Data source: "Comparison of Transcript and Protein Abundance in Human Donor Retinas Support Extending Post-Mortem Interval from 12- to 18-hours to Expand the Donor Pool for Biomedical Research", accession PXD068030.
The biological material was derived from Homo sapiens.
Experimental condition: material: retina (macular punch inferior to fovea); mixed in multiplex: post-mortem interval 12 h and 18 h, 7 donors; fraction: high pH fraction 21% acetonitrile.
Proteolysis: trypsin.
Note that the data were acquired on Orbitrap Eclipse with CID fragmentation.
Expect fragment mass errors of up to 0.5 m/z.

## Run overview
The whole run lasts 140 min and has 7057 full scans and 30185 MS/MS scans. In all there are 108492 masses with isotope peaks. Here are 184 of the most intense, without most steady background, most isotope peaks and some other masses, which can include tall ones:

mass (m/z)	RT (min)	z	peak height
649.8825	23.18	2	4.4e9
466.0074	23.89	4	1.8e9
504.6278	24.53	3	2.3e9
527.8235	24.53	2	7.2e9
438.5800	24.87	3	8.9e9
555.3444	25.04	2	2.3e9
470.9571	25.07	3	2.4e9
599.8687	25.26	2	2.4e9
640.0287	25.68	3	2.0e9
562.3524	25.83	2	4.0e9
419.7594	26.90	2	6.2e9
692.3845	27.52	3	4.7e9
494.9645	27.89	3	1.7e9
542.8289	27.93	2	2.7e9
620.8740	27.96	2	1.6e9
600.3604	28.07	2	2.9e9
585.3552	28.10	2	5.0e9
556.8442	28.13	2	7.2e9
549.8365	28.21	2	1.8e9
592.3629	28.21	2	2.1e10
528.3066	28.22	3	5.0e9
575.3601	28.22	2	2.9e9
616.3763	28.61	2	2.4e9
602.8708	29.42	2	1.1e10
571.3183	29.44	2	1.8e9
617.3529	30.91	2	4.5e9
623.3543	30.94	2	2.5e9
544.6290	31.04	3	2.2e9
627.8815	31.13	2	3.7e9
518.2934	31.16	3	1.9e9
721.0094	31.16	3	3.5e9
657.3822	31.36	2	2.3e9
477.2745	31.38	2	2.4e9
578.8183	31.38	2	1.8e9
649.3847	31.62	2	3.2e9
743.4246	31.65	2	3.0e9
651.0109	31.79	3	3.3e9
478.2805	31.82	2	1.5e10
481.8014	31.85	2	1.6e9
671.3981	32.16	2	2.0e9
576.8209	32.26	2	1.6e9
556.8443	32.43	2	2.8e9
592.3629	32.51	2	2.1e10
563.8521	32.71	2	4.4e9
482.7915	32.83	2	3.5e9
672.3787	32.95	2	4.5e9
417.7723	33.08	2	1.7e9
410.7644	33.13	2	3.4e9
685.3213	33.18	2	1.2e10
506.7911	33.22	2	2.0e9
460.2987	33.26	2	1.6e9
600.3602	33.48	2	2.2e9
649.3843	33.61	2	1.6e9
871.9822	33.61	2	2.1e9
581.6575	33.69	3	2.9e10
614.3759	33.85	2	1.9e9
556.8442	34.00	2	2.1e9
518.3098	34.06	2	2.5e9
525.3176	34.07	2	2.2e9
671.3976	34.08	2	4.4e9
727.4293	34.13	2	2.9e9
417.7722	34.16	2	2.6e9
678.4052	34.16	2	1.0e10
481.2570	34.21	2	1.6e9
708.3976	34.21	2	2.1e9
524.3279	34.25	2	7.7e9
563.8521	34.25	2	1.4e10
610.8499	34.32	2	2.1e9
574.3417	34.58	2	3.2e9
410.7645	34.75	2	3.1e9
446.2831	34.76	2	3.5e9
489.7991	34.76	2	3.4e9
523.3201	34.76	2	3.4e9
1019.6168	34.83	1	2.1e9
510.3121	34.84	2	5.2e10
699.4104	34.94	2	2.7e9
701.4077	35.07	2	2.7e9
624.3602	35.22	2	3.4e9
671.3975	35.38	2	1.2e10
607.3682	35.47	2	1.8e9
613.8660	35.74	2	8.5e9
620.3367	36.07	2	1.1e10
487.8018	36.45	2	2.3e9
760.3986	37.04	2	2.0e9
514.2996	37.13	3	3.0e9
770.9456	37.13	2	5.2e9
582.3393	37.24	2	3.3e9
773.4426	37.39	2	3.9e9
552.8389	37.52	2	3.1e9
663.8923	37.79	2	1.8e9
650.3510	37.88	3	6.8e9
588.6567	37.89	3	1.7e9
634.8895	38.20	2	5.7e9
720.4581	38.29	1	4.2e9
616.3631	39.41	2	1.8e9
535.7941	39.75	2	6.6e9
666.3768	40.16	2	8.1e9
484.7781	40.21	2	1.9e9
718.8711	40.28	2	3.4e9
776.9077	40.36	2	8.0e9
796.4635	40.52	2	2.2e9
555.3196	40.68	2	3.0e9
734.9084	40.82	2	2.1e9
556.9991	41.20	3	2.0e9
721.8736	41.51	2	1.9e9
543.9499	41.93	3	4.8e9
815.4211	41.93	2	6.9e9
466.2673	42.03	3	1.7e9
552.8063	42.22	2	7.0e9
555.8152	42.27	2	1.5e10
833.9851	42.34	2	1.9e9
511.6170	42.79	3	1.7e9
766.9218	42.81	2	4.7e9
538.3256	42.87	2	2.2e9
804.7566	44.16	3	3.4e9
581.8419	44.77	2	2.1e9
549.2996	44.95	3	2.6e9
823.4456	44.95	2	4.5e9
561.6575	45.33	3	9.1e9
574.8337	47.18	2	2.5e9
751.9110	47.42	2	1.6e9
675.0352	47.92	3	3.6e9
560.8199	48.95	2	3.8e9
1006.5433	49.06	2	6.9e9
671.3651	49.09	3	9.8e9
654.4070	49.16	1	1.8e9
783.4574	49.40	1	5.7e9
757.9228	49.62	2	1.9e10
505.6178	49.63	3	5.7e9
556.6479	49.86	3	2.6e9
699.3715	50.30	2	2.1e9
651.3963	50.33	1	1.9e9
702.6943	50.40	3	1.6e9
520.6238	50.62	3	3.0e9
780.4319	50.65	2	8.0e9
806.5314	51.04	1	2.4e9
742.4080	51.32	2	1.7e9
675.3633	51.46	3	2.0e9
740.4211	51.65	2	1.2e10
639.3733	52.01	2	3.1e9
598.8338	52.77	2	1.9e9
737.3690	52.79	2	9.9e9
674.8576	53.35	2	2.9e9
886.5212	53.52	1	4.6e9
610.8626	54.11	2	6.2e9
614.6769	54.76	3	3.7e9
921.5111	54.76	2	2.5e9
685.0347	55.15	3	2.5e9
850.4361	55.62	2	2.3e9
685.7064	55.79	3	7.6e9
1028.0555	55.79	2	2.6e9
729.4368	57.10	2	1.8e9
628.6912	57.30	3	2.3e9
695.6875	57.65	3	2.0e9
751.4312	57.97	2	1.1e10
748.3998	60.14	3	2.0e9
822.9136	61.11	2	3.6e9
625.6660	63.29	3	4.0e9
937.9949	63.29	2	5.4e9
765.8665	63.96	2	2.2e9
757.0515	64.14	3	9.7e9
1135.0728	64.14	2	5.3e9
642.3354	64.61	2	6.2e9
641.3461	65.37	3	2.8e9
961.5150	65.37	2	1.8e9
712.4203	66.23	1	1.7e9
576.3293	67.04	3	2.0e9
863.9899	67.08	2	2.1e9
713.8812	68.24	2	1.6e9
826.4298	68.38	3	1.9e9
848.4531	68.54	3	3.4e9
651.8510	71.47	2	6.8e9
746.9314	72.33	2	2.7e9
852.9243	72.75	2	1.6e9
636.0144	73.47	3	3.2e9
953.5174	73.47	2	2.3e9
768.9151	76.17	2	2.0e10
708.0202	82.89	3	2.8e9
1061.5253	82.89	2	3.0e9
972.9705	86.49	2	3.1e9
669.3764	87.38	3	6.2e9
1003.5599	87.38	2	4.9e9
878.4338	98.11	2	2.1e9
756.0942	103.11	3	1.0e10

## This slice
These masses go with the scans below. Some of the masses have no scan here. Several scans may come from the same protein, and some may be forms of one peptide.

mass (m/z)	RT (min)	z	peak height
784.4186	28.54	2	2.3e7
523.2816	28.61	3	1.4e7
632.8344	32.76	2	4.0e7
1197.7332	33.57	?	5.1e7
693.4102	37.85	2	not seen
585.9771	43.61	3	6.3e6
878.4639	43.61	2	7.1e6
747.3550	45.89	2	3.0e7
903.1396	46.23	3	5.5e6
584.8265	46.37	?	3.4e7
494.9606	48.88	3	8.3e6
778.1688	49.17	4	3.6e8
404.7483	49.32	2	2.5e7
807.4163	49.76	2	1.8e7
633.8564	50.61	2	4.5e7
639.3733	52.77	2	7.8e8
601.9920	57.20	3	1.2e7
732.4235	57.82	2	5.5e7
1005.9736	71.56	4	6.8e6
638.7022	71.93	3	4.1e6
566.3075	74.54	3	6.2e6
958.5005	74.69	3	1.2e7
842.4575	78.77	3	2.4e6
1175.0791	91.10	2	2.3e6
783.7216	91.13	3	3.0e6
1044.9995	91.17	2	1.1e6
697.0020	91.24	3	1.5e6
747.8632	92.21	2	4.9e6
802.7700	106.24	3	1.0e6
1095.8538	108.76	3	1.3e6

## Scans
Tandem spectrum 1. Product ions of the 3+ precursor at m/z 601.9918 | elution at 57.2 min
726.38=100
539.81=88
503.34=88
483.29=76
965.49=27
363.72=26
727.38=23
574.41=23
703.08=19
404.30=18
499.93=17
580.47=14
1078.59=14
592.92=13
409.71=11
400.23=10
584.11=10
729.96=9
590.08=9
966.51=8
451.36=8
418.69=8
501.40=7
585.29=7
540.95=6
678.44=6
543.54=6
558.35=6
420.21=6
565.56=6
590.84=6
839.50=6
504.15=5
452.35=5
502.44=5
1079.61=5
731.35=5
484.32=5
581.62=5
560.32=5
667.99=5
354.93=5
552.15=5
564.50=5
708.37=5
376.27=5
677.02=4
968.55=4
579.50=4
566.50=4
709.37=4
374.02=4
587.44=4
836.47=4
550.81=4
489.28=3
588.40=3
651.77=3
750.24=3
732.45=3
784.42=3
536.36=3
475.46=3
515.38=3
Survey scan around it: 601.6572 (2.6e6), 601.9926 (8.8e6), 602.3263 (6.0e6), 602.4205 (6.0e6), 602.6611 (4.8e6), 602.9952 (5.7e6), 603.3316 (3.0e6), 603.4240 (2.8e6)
Fragment assignments: 400.23 y3 +PQR, 501.40 y4 +T, 726.38 y6 +PQ, 363.72 y6^2, 839.50 y7 +L, 420.21 y7^2, 968.55 y8 +E, 678.44 b3 +[+304.2071]-MEI, 836.47 b5 +SA, 965.49 b6 +E, 483.29 b6^2, 1078.59 b7 +L, 539.81 b7^2, 703.08 b10^2 +PQT, 727.38 y6 M+1, 966.51 b6 M+1, 1079.61 b7 M+1
First choice: [+304.2071]-MEISAELPQTPQR
Assignment confidence: almost certain
Protein: E3 ubiquitin-protein ligase UBR1 (UBR1, Q8IWV7)

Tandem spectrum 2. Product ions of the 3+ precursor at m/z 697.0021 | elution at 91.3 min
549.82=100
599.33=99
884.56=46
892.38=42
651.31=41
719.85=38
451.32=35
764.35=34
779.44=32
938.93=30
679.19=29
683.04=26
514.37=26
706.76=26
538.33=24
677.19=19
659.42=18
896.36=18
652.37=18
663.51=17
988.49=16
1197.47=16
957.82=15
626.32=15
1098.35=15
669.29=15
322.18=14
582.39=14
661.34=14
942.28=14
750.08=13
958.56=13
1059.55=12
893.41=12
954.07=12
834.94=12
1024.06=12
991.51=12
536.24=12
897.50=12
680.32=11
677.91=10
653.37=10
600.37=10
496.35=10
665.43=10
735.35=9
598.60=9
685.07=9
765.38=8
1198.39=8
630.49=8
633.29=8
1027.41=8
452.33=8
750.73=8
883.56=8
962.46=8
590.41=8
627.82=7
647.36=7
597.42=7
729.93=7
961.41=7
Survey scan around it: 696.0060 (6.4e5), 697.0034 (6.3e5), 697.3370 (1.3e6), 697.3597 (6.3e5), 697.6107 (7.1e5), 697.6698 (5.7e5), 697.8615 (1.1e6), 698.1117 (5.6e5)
Fragment assignments: 322.18 y2 +FR, 536.24 y4 +DV, 651.31 y5 +D, 764.35 y6 +L, 892.38 y7 +Q, 991.51 y8 +V, 496.35 y8^2, 597.42 y10^2 +MA, 896.36 b5, 1027.41 b6 +M, 1098.35 b7 +A, 549.82 b7^2, 1197.47 b8 +V, 599.33 b8^2, 663.51 b9^2 +Q, 834.94 b12^2 +LDD, 884.56 b13^2 +V, 957.82 b14^2 +F, 633.29 y5-H2O, 590.41 b8-H2O^2, 765.38 y6 M+1, 893.41 y7 M+1, 897.50 b5 M+1, 1198.39 b8 M+1
First choice: [+304.2071]-SEMDEMAVQLDDVFR
Assignment confidence: almost certain
Protein: MORC family CW-type zinc finger protein 3 (MORC3, Q14149)

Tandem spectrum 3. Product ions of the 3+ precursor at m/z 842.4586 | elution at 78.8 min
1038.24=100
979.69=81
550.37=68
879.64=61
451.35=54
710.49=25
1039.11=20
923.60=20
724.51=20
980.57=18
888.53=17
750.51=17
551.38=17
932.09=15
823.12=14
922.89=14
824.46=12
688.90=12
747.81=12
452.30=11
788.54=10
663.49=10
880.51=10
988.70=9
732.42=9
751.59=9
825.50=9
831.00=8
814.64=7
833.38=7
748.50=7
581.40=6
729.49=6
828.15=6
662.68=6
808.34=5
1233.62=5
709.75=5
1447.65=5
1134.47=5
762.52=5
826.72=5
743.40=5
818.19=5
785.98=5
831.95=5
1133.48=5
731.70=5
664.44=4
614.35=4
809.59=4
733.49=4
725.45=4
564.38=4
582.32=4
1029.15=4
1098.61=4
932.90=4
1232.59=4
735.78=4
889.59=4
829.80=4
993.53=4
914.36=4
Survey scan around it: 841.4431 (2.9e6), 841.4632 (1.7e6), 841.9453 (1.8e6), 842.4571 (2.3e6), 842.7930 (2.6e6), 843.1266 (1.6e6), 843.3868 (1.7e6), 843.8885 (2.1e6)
Fragment assignments: 451.35 y1 +K[+304.2071], 550.37 y2 +V, 663.49 y3 +L, 750.51 y4 +S, 818.19 y12^2, 762.52 b4, 688.90 b9^2, 1447.65 b10 +A, 724.51 b10^2, 788.54 b11^2 +Q, 888.53 b13^2 +SL, 988.70 b15^2 +SL, 1038.24 b16^2 +V, 732.42 y4-H2O, 823.12 b12-H2O^2, 879.64 b13-H2O^2, 979.69 b15-H2O^2, 1029.15 b16-H2O^2, 922.89 b14-H2O^2 or y14-H2O^2, 932.09 b14^2 or y14^2, 452.30 y1 M+1, 551.38 y2 M+1, 664.44 y3 M+1, 751.59 y4 M+1
First choice: [+304.2071]-DNEVEQEDLAQSLSLVK[+304.2071]
Assignment confidence: highly likely
Protein: A-kinase anchor protein 13 (AKAP13, Q12802)

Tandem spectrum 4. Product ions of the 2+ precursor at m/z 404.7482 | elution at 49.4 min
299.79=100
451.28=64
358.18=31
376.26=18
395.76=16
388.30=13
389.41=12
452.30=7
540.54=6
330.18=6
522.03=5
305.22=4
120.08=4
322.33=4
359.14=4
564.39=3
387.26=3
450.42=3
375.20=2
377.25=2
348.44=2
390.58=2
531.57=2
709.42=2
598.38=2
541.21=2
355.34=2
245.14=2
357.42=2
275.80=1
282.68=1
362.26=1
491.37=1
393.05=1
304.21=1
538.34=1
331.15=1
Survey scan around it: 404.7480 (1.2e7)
Fragment assignments: none
First choice: no confident match

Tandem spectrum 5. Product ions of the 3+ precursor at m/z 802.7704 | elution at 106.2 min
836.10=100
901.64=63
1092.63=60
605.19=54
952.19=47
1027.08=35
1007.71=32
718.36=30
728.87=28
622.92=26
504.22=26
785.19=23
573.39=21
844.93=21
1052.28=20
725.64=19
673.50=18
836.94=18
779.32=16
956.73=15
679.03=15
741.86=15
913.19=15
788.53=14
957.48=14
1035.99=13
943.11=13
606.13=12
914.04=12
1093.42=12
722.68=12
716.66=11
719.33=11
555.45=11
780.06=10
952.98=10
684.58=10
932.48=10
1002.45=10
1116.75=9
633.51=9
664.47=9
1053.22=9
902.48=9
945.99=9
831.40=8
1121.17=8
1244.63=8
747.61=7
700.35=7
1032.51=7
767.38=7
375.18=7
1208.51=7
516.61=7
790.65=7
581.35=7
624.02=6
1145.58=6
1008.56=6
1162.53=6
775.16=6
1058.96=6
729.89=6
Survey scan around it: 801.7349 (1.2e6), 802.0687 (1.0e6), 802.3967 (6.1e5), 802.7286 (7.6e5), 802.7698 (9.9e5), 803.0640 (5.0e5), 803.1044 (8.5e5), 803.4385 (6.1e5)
Fragment assignments: 375.18 y3 +AER, 504.22 y4 +E, 605.19 y5 +T, 718.36 y6 +L, 831.40 y7 +L, 932.48 y8 +T, 1162.53 y10 +TE, 1032.51 b6, 1145.58 b7 +I, 673.50 b9^2 +VT, 844.93 b12^2 +ETL, 901.64 b13^2 +L, 952.19 b14^2 +T, 1052.28 b16^2 +EA, 1116.75 b17^2 +E, 700.35 y6-H2O, 679.03 y12-H2O^2, 664.47 b9-H2O^2, 728.87 b10-H2O^2, 836.10 b12-H2O^2, 943.11 b14-H2O^2, 1007.71 b15-H2O^2, 788.53 b4 or b11^2, 606.13 y5 M+1, 719.33 y6 M+1
First choice: [+304.2071]-EIQIDEIVTETLLTEAER
Assignment confidence: almost certain
Protein: CDP-diacylglycerol--glycerol-3-phosphate 3-phosphatidyltransferase, mitochondrial (PGS1, Q32NB8)

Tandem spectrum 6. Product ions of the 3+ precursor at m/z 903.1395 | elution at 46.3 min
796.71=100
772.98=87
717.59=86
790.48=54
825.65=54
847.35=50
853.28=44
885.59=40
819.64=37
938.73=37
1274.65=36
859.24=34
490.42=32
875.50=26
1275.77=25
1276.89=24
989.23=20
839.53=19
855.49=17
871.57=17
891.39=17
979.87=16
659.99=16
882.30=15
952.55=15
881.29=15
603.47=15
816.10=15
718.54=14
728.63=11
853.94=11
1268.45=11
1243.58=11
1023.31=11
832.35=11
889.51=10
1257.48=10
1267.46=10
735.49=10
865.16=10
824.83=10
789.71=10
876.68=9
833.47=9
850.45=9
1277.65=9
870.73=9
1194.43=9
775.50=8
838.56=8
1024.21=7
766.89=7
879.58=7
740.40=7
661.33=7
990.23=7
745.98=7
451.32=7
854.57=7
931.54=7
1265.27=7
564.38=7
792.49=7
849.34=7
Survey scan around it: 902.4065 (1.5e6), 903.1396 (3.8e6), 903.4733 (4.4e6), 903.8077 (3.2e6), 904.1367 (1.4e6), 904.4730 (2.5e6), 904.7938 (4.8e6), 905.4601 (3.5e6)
Fragment assignments: 832.35 y8, 931.54 y9 +V, 1274.65 y13, 865.16 y17^2, 850.45 b2 +[+304.2071]-K[+304.2071]I, 490.42 b3^2 +E, 603.47 b5^2 +PE, 659.99 b6^2 +L, 717.59 b7^2 +D, 745.98 b8^2 +G, 789.71 b9^2 +S, 824.83 b10^2 +A, 938.73 b12^2 +QV, 989.23 b13^2 +T, 772.98 b16^3 +SHD, 1194.43 b17^2 +A, 796.71 b17^3, 859.24 b19^3 +ST, 816.10 b10-H2O^2 or y16^2, 1275.77 y13 M+1
First choice: [+304.2071]-K[+304.2071]IEPELDGSAQVTSHDASTN
Assignment confidence: almost certain
Protein: Glucose-6-phosphate isomerase (GPI, P06744)

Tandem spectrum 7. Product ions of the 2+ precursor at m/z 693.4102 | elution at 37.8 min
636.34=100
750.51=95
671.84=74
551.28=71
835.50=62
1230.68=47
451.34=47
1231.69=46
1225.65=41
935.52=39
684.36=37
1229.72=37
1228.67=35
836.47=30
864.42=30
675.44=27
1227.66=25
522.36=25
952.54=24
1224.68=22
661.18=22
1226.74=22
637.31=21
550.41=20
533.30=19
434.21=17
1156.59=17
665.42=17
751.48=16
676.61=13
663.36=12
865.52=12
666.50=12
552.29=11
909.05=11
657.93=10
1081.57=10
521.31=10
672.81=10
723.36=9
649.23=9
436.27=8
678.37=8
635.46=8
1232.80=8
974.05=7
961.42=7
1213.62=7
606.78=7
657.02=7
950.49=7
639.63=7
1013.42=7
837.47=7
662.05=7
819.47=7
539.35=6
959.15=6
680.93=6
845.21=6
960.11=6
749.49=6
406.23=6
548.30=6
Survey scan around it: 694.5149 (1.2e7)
Fragment assignments: 451.34 y1 +K[+304.2071], 550.41 y2 +V, 663.36 y3 +I, 750.51 y4 +S, 865.52 y5 +N[+0.9840], 952.54 y6 +S, 434.21 b1 +[+304.2071]-E, 521.31 b2 +S, 636.34 b3 +N[+0.9840], 723.36 b4 +S, 935.52 b6 +IV, 533.30 y2-NH3, 819.47 b5-NH3, 406.23 a1, 684.36 precursor-H2O^2, 637.31 b3 M+1, 751.48 y4 M+1
First choice: [+304.2071]-ESN[+0.9840]SIVK[+304.2071]
Assignment confidence: almost certain
Protein: Coatomer subunit beta' (COPB2, P35606)

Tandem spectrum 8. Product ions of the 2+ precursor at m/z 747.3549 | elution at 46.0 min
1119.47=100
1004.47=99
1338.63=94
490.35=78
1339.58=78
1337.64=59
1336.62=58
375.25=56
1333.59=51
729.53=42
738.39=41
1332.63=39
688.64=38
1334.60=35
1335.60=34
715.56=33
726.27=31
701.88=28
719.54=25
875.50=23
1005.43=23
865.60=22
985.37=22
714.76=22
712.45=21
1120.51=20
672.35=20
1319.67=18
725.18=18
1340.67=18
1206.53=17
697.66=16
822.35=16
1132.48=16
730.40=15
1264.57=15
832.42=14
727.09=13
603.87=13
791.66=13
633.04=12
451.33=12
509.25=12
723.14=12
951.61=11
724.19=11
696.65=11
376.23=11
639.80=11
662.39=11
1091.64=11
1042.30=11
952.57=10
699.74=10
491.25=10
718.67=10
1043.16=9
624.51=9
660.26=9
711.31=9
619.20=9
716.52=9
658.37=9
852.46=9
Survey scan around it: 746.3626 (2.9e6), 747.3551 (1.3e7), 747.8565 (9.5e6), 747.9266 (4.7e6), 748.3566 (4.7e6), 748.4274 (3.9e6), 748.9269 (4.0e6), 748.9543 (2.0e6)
Fragment assignments: 375.25 y3 +SIR, 490.35 y4 +D, 662.39 y6 +GD, 822.35 y7 +C[+57.0215], 985.37 y8 +Y, 1132.48 y9 +F, 509.25 b2 +[+304.2071]-GF, 672.35 b3 +Y, 832.42 b4 +C[+57.0215], 1004.47 b6 +GD, 1119.47 b7 +D, 1206.53 b8 +S, 1319.67 b9 +I, 738.39 precursor-H2O^2, 376.23 y3 M+1, 1005.43 b6 M+1, 1120.51 b7 M+1
First choice: [+304.2071]-GFYC[+57.0215]GDDSIR
Assignment confidence: almost certain
Protein: Phospholipid phosphatase 2 (PLPP2, O43688)

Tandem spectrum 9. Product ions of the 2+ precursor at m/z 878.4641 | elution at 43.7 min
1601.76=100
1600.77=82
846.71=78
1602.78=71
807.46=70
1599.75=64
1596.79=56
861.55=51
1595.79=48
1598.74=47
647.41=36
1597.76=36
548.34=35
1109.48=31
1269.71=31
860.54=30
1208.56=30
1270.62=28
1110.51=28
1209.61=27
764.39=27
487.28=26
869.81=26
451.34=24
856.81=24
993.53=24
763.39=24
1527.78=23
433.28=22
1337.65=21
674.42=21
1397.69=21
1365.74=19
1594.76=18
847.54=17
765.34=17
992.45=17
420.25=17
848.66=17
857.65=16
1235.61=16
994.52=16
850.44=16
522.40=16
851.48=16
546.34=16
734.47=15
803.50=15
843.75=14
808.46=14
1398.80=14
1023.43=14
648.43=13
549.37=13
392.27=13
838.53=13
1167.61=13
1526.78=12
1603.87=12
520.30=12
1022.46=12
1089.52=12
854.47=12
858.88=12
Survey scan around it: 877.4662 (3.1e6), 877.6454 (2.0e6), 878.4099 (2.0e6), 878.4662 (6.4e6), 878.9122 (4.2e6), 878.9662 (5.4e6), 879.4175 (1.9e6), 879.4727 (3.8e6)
Fragment assignments: 487.28 y4, 763.39 y6 +FE, 1022.46 y9 +SAT, 1109.48 y10 +S, 1208.56 y11 +V, 392.27 b1 +[+304.2071]-S, 548.34 b3 +GV, 647.41 b4 +V, 734.47 b5 +S, 993.53 b8 +SAT, 1269.71 b10 +FE, 1397.69 b11 +Q, 803.50 b6-H2O, 520.30 a3, 549.37 b3 M+1, 648.43 b4 M+1, 994.52 b8 M+1, 1110.51 y10 M+1, 1209.61 y11 M+1, 1270.62 b10 M+1, 1398.80 b11 M+1
First choice: [+304.2071]-SGVVSSATFEQPSR
Assignment confidence: almost certain
Protein: CDP-diacylglycerol--glycerol-3-phosphate 3-phosphatidyltransferase, mitochondrial (PGS1, Q32NB8)

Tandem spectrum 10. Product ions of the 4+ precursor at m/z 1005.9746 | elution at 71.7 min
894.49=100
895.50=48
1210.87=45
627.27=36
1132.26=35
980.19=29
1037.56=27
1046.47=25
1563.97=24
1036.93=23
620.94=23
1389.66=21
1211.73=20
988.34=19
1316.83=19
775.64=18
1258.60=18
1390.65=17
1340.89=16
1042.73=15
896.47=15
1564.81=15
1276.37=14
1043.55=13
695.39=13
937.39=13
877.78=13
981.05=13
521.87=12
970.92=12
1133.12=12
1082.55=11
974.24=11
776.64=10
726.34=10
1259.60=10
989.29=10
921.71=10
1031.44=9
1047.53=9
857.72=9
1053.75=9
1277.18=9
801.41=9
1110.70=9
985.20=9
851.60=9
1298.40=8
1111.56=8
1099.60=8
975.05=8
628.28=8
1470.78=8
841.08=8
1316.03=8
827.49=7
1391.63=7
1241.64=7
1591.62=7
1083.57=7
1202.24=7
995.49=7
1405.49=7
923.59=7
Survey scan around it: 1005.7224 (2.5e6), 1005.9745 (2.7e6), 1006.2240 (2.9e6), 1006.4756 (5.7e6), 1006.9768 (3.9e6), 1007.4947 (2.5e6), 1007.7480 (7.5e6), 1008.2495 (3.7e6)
Fragment assignments: 627.27 y5, 726.34 y6 +V, 894.49 y8 +PA, 995.49 y9 +T, 1082.55 y10 +S, 857.72 y15^2, 1316.03 y21^2, 921.71 y22^3 +M, 827.49 b4, 1258.60 b8, 1389.66 b9 +M, 1110.70 b14^2, 1210.87 b16^2 +SI, 1276.37 b17^2 +M, 1340.89 b18^2 +E, 1405.49 b19^2 +E, 1563.97 b22^2 +EST, 923.59 b5-H2O, 1241.64 b8-NH3, 695.39 b9^2 or b3-NH3, 628.28 y5 M+1, 895.50 y8 M+1, 1083.57 y10 M+1, 1259.60 b8 M+1, 1390.65 b9 M+1
First choice: [+304.2071]-LMYDNTSEMPGK[+304.2071]EDSIMEEESTPAVSDYSR with an M+1 precursor
Assignment confidence: almost certain
Protein: E3 ubiquitin-protein ligase UBR1 (UBR1, Q8IWV7)

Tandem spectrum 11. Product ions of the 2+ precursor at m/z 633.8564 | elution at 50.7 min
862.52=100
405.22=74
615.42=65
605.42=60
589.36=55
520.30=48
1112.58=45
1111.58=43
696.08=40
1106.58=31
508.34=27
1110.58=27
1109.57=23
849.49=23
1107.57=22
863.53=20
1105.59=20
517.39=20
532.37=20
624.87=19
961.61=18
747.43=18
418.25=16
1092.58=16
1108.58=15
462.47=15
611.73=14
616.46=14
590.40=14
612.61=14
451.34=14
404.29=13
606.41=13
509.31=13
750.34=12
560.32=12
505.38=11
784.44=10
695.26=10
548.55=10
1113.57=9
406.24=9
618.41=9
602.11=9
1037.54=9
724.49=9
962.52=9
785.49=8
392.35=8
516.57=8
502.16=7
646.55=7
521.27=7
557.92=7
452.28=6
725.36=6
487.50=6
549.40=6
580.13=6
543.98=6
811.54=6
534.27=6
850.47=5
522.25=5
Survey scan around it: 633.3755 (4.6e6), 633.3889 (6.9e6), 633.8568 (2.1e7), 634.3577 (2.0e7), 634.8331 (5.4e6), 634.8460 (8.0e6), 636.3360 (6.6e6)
Fragment assignments: 405.22 y3 +VMR, 520.30 y4 +D, 750.34 y6 +TE, 849.49 y7 +V, 418.25 b1 +[+304.2071]-L, 517.39 b2 +V, 618.41 b3 +T, 747.43 b4 +E, 862.52 b5 +D, 961.61 b6 +V, 1092.58 b7 +M, 502.16 y4-H2O, 624.87 precursor-H2O^2, 406.24 y3 M+1, 521.27 y4 M+1, 850.47 y7 M+1, 863.53 b5 M+1, 962.52 b6 M+1
First choice: [+304.2071]-LVTEDVMR
Assignment confidence: almost certain
Protein: Glucose-6-phosphate isomerase (GPI, P06744)

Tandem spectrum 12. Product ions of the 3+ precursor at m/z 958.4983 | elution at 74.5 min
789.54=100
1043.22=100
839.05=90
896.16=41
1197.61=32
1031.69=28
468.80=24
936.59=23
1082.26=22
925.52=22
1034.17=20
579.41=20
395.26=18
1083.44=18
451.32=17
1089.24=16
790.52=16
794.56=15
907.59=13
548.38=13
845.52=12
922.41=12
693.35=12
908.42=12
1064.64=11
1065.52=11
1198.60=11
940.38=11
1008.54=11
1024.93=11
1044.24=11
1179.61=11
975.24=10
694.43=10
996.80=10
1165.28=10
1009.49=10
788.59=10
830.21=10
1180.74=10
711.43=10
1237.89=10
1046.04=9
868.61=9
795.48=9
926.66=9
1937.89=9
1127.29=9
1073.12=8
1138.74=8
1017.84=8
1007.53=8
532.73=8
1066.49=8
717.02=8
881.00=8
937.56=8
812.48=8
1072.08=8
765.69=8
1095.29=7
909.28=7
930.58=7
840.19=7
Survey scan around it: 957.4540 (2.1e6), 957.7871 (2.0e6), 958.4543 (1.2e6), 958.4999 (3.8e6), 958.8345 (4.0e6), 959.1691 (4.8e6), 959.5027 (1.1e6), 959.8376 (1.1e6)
Fragment assignments: 451.32 y1 +K[+304.2071], 579.41 y2 +Q, 789.54 y4 +PI, 395.26 y4^2, 936.59 y5 +F, 468.80 y5^2, 1064.64 y6 +Q, 532.73 y6^2, 839.05 y12^2, 896.16 y13^2 +N, 975.24 y15^2 +GT, 1031.69 y16^2 +L, 1082.26 y17^2 +T, 1237.89 y20^2 +PDV, 812.48 b8, 925.52 b9 +L, 1197.61 b12 +GTN, 1937.89 b19, 1043.22 b20^2 +F, 830.21 y12-H2O^2, 1073.12 y17-H2O^2, 693.35 b7-H2O, 1179.61 b12-H2O, 1034.17 b20-H2O^2, 711.43 b7 or y9^2, 790.52 y4 M+1, 926.66 b9 M+1, 1180.74 b12-H2O M+1, 1198.60 b12 M+1
First choice: NTPSPDVTLGTNPGTEDIQFPIQK[+304.2071]
Assignment confidence: almost certain
Protein: SURP and G-patch domain-containing protein 2 (SUGP2, Q8IX01)

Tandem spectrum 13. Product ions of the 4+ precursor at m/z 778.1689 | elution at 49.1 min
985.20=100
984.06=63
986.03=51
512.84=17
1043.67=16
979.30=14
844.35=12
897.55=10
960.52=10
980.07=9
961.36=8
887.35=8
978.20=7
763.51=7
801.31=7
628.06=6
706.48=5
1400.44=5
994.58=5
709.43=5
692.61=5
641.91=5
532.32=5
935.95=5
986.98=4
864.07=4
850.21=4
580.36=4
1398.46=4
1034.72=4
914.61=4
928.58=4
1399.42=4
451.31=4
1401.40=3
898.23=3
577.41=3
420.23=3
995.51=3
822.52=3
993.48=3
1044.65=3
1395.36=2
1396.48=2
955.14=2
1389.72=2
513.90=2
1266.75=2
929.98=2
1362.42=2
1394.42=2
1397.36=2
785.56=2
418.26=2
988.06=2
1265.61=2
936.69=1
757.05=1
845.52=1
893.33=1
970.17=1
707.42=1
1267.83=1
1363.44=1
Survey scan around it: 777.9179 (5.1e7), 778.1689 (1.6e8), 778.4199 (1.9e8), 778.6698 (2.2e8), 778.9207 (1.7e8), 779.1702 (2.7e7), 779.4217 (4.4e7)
Fragment assignments: 451.31 y1 +K[+304.2071], 580.36 y2 +E, 709.43 y3 +E, 822.52 y4 +L, 628.06 y5^2 +K[+304.2071], 850.21 y9^2, 914.61 y10^2 +E, 979.30 y11^2 +E, 1043.67 y12^2 +E, 897.55 y15^3 +K[+304.2071]GD, 420.23 b1 +[+304.2071]-D, 512.84 b4^2 +K[+304.2071]GD, 577.41 b5^2 +E, 641.91 b6^2 +E, 706.48 b7^2 +E, 864.07 b10^2 +EGE, 928.58 b11^2 +E, 844.35 b14^3 +K[+304.2071]LE, 887.35 b15^3 +E
First choice: [+304.2071]-DK[+304.2071]GDEEEEGEEK[+304.2071]LEEK[+304.2071]
Assignment confidence: almost certain
Protein: Calnexin (CANX, P27824)

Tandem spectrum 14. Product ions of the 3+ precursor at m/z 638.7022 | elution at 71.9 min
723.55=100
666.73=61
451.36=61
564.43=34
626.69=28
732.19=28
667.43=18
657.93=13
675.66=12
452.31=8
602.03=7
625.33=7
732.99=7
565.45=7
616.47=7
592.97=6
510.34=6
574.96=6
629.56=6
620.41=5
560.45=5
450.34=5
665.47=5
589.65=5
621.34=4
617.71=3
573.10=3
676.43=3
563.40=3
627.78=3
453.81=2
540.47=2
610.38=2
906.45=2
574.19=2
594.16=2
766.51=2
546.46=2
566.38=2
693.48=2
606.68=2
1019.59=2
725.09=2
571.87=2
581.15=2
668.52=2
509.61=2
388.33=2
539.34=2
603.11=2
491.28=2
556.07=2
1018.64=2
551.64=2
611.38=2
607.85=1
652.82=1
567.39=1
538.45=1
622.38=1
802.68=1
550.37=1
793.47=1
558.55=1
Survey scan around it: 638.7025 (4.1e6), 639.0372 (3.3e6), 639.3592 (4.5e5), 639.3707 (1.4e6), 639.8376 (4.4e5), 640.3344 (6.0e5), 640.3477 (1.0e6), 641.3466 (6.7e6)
Fragment assignments: 451.36 y1 +K[+304.2071], 564.43 y2 +L, 665.47 y3 +T, 906.45 b5, 453.81 b5^2, 510.34 b6^2 +L, 574.96 b7^2 +E, 625.33 b8^2 +T, 675.66 b9^2 +T, 732.19 b10^2 +L, 666.73 b9-H2O^2, 723.55 b10-H2O^2, 452.31 y1 M+1, 565.45 y2 M+1
First choice: [+304.2071]-TEEELLETTLK[+304.2071]
Assignment confidence: almost certain
Protein: Liver carboxylesterase 1 (CES1, P23141)

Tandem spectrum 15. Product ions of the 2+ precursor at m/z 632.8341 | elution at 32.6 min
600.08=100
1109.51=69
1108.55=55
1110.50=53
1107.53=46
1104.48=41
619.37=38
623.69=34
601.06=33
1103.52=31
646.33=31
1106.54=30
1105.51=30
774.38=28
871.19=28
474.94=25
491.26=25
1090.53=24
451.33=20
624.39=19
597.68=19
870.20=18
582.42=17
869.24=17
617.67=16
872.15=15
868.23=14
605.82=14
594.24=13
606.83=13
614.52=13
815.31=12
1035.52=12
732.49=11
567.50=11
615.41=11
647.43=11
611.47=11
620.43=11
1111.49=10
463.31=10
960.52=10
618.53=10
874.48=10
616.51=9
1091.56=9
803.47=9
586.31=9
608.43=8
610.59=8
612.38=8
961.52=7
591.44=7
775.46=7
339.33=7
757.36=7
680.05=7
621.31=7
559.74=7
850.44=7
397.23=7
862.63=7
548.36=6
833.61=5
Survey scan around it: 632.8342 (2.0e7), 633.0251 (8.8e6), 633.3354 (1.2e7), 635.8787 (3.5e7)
Fragment assignments: 646.33 y6, 774.38 y7 +Q, 491.26 b1 +[+304.2071]-W, 619.37 b2 +Q, 803.47 b4 +PS, 874.48 b5 +A, 961.52 b6 +S, 1090.53 b7 +E, 757.36 y7-NH3, 463.31 a1, 591.44 a2, 623.69 precursor-H2O^2, 620.43 b2 M+1, 647.43 y6 M+1, 1091.56 b7 M+1
First choice: [+304.2071]-WQPSASER
Assignment confidence: almost certain
Protein: Cytosolic endo-beta-N-acetylglucosaminidase (ENGASE, Q8NFI3)

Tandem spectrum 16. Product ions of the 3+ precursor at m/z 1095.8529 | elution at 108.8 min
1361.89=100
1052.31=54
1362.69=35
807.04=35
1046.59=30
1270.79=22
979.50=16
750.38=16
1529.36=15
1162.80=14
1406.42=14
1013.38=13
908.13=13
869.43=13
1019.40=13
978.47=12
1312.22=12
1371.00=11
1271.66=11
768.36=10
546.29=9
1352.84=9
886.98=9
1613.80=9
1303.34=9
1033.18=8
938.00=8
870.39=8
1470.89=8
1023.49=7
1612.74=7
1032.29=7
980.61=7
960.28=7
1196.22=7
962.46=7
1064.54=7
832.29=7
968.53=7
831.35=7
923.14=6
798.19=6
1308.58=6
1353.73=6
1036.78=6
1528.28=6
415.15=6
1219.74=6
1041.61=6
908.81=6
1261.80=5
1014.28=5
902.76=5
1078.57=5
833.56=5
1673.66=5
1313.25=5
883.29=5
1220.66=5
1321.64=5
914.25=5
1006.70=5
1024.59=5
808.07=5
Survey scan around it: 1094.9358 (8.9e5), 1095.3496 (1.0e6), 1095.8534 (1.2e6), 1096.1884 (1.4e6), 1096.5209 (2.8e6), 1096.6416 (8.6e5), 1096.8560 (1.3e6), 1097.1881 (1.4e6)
Fragment assignments: 546.29 y5, 962.46 y9, 1673.66 y14, 768.36 b4, 869.43 b5 +T, 1041.61 b7 +N[+0.9840]G, 1612.74 b12, 807.04 b12^2, 886.98 b13^2 +C[+57.0215], 968.53 b14^2 +Y, 1162.80 b17^2 +QIF, 1270.79 b19^2 +DT, 1371.00 b21^2 +TV, 1406.42 b22^2 +A, 1470.89 b23^2 +E, 1528.28 b24^2 +D, 1312.22 b20-H2O^2, 1361.89 b21-H2O^2, 750.38 b4-H2O or b11^2, 870.39 b5 M+1, 1613.80 b12 M+1
First choice: [+304.2071]-SYNVTN[+0.9840]GTDNQIC[+57.0215]YQIFDTTVAEDVI
Assignment confidence: about even
Protein: Protection of telomeres protein 1 (POT1, Q9NUX5), if the peptide is right

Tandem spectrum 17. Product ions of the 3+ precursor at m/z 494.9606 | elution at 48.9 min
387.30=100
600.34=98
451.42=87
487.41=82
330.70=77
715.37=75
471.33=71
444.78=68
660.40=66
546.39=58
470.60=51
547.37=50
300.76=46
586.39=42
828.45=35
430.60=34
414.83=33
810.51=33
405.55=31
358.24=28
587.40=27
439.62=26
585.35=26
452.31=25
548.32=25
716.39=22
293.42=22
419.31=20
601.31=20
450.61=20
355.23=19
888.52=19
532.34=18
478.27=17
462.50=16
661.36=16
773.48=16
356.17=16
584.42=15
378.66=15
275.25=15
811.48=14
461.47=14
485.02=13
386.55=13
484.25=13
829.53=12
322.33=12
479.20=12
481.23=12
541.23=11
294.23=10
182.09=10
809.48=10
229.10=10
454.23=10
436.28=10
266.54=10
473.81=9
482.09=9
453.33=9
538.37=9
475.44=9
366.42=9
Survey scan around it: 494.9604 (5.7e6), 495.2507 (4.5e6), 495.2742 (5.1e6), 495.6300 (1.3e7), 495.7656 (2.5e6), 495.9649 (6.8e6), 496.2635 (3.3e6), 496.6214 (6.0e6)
Fragment assignments: 451.42 y1 +K[+304.2071], 419.31 b1 +[+304.2071]-N, 532.34 b2 +L
First choice: [+304.2071]-NLELEEK[+304.2071]
Assignment confidence: less likely
Protein: TRAF3-interacting JNK-activating modulator (TRAF3IP3, Q9Y228), if the peptide is right

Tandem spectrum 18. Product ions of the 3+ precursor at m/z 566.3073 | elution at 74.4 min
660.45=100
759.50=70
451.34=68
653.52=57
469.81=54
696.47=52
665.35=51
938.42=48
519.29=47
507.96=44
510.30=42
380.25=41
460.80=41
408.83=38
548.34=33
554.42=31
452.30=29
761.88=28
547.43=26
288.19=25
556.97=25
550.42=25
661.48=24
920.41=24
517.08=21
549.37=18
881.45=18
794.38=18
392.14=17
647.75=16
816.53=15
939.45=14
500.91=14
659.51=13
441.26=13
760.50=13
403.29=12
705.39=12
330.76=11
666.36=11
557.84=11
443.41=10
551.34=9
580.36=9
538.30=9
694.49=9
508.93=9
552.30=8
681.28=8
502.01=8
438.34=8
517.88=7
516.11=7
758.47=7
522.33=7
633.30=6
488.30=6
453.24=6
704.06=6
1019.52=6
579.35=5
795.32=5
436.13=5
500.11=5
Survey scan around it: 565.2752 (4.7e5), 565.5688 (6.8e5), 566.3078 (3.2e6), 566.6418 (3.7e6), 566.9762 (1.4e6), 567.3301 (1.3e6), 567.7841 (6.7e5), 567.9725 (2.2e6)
Fragment assignments: 288.19 y2 +IR, 403.29 y3 +D, 550.42 y4 +F, 665.35 y5 +D, 794.38 y6 +E, 881.45 y7 +S, 441.26 y7^2, 938.42 y8 +G, 469.81 y8^2, 547.43 b2 +[+304.2071]-EL, 660.45 b3 +L, 759.50 b4 +V, 816.53 b5 +G, 517.08 b7^2 +SE, 647.75 b9^2 +DF, 705.39 b10^2 +D, 761.88 b11^2 +I, 920.41 y8-H2O, 1019.52 y9-H2O, 443.41 b6-H2O^2, 507.96 b7-H2O^2, 696.47 b10-H2O^2, 519.29 y9^2 or a2, 551.34 y4 M+1, 661.48 b3 M+1, 666.36 y5 M+1, 760.50 b4 M+1, 795.32 y6 M+1, 939.45 y8 M+1
First choice: [+304.2071]-ELLVGSEDFDIR
Assignment confidence: almost certain
Protein: BBSome complex member BBS2 (BBS2, Q9BXC9)

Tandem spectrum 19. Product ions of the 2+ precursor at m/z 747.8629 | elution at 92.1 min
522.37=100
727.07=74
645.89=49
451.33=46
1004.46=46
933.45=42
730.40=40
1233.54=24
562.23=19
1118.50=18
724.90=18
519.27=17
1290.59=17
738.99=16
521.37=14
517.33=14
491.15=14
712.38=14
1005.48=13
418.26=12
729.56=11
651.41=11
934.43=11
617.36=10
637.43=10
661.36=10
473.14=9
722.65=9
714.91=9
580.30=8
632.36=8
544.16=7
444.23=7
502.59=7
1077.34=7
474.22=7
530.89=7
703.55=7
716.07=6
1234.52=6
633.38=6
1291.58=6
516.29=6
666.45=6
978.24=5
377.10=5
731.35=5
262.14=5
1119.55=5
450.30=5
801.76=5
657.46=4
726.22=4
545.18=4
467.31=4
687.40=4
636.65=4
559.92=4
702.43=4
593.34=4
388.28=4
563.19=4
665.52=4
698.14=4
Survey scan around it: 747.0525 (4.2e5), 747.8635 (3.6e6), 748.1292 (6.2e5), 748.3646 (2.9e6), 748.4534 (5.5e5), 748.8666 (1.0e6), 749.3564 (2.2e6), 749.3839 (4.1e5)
Fragment assignments: 262.14 y2 +GW, 377.10 y3 +D, 491.15 y4 +N, 562.23 y5 +A, 978.24 y8 +DDW, 1077.34 y9 +V, 418.26 b1 +[+304.2071]-I, 517.33 b2 +V, 632.36 b3 +D, 933.45 b5 +DW, 1004.46 b6 +A, 1118.50 b7 +N, 1233.54 b8 +D, 1290.59 b9 +G, 473.14 y4-H2O, 544.16 y5-H2O, 738.99 precursor-H2O^2, 563.19 y5 M+1, 934.43 b5 M+1, 1005.48 b6 M+1, 1119.55 b7 M+1, 1234.52 b8 M+1, 1291.58 b9 M+1
First choice: [+304.2071]-IVDDWANDGW
Assignment confidence: almost certain
Protein: Calnexin (CANX, P27824)

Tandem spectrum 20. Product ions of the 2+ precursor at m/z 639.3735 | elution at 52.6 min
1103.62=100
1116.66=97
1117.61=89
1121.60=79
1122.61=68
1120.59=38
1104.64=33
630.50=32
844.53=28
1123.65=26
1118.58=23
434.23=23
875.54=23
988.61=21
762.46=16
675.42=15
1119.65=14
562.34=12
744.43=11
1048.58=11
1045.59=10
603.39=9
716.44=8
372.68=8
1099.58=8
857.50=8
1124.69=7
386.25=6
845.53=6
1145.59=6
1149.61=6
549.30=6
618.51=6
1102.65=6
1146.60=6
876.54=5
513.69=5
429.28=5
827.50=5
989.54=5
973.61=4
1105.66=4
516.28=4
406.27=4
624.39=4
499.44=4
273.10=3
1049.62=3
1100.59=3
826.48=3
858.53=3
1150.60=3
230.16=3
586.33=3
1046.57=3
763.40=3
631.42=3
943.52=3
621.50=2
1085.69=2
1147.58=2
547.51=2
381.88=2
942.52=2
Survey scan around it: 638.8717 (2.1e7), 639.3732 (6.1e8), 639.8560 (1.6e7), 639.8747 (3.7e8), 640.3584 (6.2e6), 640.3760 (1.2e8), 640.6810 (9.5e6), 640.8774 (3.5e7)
Fragment assignments: 516.28 y4, 603.39 y5 +S, 716.44 y6 +L, 844.53 y7 +Q, 434.23 b1 +[+304.2071]-E, 562.34 b2 +Q, 675.42 b3 +L, 762.46 b4 +S, 875.54 b5 +L, 988.61 b6 +L, 1103.62 b7 +D, 273.10 y2-NH3, 386.25 y3-NH3, 586.33 y5-NH3, 826.48 y7-H2O, 827.50 y7-NH3, 744.43 b4-H2O, 857.50 b5-H2O, 1085.69 b7-H2O, 406.27 a1, 630.50 precursor-H2O^2, 763.40 b4 M+1, 845.53 y7 M+1, 876.54 b5 M+1, 989.54 b6 M+1, 1104.64 b7 M+1
First choice: [+304.2071]-EQLSLLDR
Assignment confidence: almost certain
Protein: Alpha-1-antichymotrypsin (SERPINA3, P01011)

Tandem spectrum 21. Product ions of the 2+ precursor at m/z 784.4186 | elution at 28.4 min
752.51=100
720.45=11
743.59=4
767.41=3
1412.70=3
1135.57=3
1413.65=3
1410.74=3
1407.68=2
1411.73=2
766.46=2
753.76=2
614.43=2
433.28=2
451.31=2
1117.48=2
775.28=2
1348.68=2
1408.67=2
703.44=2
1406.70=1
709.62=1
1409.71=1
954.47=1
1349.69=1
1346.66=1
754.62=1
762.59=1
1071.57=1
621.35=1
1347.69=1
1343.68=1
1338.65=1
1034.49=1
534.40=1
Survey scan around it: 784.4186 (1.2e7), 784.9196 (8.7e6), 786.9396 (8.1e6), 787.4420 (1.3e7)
Fragment assignments: 451.31 y1 +K[+304.2071], 614.43 y2 +Y, 743.59 y3 +E, 1135.57 y7, 954.47 b6
First choice: [+304.2071]-QTSGM[+15.9949]EYK[+304.2071]
Assignment confidence: highly likely
Protein: Calnexin (CANX, P27824)

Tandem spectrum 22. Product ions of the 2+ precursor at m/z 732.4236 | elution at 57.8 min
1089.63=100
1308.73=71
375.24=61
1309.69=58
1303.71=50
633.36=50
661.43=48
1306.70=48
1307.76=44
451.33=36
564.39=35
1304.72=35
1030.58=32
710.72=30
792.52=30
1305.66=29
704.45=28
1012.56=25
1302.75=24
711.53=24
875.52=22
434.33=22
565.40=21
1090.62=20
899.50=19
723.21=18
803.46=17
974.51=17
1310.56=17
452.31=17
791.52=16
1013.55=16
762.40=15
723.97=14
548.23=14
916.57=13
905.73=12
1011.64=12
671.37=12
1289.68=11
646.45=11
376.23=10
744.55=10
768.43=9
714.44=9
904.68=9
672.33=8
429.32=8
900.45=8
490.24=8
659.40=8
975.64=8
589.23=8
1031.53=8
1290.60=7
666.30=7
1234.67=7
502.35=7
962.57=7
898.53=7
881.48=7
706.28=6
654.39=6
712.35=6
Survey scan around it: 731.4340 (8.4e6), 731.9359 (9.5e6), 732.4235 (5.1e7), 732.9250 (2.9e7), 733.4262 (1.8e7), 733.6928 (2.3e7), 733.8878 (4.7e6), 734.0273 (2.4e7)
Fragment assignments: 375.24 y3 +ISR, 490.24 y4 +D, 589.23 y5 +V, 803.46 y7 +TI, 916.57 y8 +I, 1030.58 y9 +N, 434.33 b1 +[+304.2071]-E, 548.23 b2 +N, 661.43 b3 +I, 762.40 b4 +T, 875.52 b5 +I, 974.51 b6 +V, 1089.63 b7 +D, 1289.68 b9 +IS, 898.53 y8-H2O, 899.50 y8-NH3, 1012.56 y9-H2O, 633.36 a3, 376.23 y3 M+1, 900.45 y8-NH3 M+1, 975.64 b6 M+1, 1031.53 y9 M+1, 1090.62 b7 M+1, 1290.60 b9 M+1
First choice: [+304.2071]-ENITIVDISR
Assignment confidence: almost certain
Protein: Transmembrane protein 126A (TMEM126A, Q9H061)

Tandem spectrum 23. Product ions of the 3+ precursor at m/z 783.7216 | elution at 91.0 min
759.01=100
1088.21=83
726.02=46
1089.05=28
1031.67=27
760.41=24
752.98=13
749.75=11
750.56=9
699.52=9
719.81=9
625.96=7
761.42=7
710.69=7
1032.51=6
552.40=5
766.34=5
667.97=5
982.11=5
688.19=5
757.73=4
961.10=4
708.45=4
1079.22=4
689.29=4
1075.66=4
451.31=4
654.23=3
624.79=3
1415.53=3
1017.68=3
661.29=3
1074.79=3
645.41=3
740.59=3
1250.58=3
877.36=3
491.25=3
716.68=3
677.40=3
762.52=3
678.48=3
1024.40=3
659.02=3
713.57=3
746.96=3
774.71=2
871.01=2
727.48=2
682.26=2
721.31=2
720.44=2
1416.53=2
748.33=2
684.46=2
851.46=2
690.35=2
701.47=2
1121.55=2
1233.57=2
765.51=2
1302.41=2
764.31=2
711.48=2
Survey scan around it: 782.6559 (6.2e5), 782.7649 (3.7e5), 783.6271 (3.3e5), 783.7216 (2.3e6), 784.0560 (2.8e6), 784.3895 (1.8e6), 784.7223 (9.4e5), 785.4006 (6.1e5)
Fragment assignments: 764.31 y7, 851.46 y8 +S, 661.29 b3 +[+304.2071]-NLE, 760.41 b4 +V, 1121.55 b7 +PTY, 1250.58 b8 +E, 699.52 b9^2 +F, 749.75 b10^2 +T, 982.11 b14^2, 1031.67 b15^2 +V, 1088.21 b16^2 +I, 761.42 b4 M+1
First choice: [+304.2071]-NLEVPTYEFTSDDM[+15.9949]VIVG
Assignment confidence: highly likely
Protein: Putative cytochrome b-c1 complex subunit Rieske-like protein 1 (UQCRFS1P1, P0C7P4) (or a close relative)

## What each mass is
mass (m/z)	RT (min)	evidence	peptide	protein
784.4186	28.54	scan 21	[+304.2071]-QTSGM[+15.9949]EYK[+304.2071]	CANX
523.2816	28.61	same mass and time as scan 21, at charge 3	[+304.2071]-QTSGM[+15.9949]EYK[+304.2071]	CANX
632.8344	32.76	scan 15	[+304.2071]-WQPSASER	ENGASE
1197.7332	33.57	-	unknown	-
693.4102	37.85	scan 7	[+304.2071]-ESN[+0.9840]SIVK[+304.2071]	COPB2
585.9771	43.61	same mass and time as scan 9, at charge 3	[+304.2071]-SGVVSSATFEQPSR	PGS1
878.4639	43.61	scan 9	[+304.2071]-SGVVSSATFEQPSR	PGS1
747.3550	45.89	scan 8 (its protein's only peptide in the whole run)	[+304.2071]-GFYC[+57.0215]GDDSIR	PLPP2 (rests on one peptide)
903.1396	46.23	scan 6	[+304.2071]-K[+304.2071]IEPELDGSAQVTSHDASTN	GPI
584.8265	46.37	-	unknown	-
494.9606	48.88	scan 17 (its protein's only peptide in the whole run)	[+304.2071]-NLELEEK[+304.2071] (only a guess)	TRAF3IP3, if the peptide is right (rests on one peptide)
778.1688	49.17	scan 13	[+304.2071]-DK[+304.2071]GDEEEEGEEK[+304.2071]LEEK[+304.2071]	CANX
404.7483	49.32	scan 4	unknown	-
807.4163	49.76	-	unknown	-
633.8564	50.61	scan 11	[+304.2071]-LVTEDVMR	GPI
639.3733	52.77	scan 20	[+304.2071]-EQLSLLDR	SERPINA3
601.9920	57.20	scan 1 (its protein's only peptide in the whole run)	[+304.2071]-MEISAELPQTPQR	UBR1 (rests on one peptide)
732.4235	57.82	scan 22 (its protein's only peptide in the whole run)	[+304.2071]-ENITIVDISR	TMEM126A (rests on one peptide)
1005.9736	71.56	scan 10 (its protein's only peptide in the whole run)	[+304.2071]-LMYDNTSEMPGK[+304.2071]EDSIMEEESTPAVSDYSR with an M+1 precursor	UBR1 (rests on one peptide)
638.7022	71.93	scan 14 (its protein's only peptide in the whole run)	[+304.2071]-TEEELLETTLK[+304.2071]	CES1 (rests on one peptide)
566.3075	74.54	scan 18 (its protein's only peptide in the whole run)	[+304.2071]-ELLVGSEDFDIR	BBS2 (rests on one peptide)
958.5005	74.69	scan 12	NTPSPDVTLGTNPGTEDIQFPIQK[+304.2071]	SUGP2
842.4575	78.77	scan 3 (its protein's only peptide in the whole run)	[+304.2071]-DNEVEQEDLAQSLSLVK[+304.2071]	AKAP13 (rests on one peptide)
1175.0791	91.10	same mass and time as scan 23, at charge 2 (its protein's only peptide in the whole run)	[+304.2071]-NLEVPTYEFTSDDM[+15.9949]VIVG	UQCRFS1P1 (or a close relative) (rests on one peptide)
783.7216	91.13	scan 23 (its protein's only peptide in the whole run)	[+304.2071]-NLEVPTYEFTSDDM[+15.9949]VIVG	UQCRFS1P1 (or a close relative) (rests on one peptide)
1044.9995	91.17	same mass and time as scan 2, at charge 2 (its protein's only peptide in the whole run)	[+304.2071]-SEMDEMAVQLDDVFR	MORC3 (rests on one peptide)
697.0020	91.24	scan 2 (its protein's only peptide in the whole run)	[+304.2071]-SEMDEMAVQLDDVFR	MORC3 (rests on one peptide)
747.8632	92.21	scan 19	[+304.2071]-IVDDWANDGW	CANX
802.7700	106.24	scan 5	[+304.2071]-EIQIDEIVTETLLTEAER	PGS1
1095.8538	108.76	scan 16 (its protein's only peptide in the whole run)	[+304.2071]-SYNVTN[+0.9840]GTDNQIC[+57.0215]YQIFDTTVAEDVI (uncertain)	POT1, if the peptide is right (rests on one peptide)

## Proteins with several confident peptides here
- Scans 1 and 10: 2 peptides of E3 ubiquitin-protein ligase UBR1 (UBR1, Q8IWV7). These scans cover residues 12-24 and 1050-1079 of its 1749 residues.
- Scans 5 and 9: 2 peptides of CDP-diacylglycerol--glycerol-3-phosphate 3-phosphatidyltransferase, mitochondrial (PGS1, Q32NB8). These scans cover residues 361-378 and 526-539 of its 556 residues.
- Scans 6 and 11: 2 peptides of Glucose-6-phosphate isomerase (GPI, P06744). These scans cover residues 59-66 and 524-543 of its 558 residues.
- Scans 13, 19 and 21: 3 peptides of Calnexin (CANX, P27824). These scans cover residues 446-455, 508-515 and 536-551 of its 592 residues.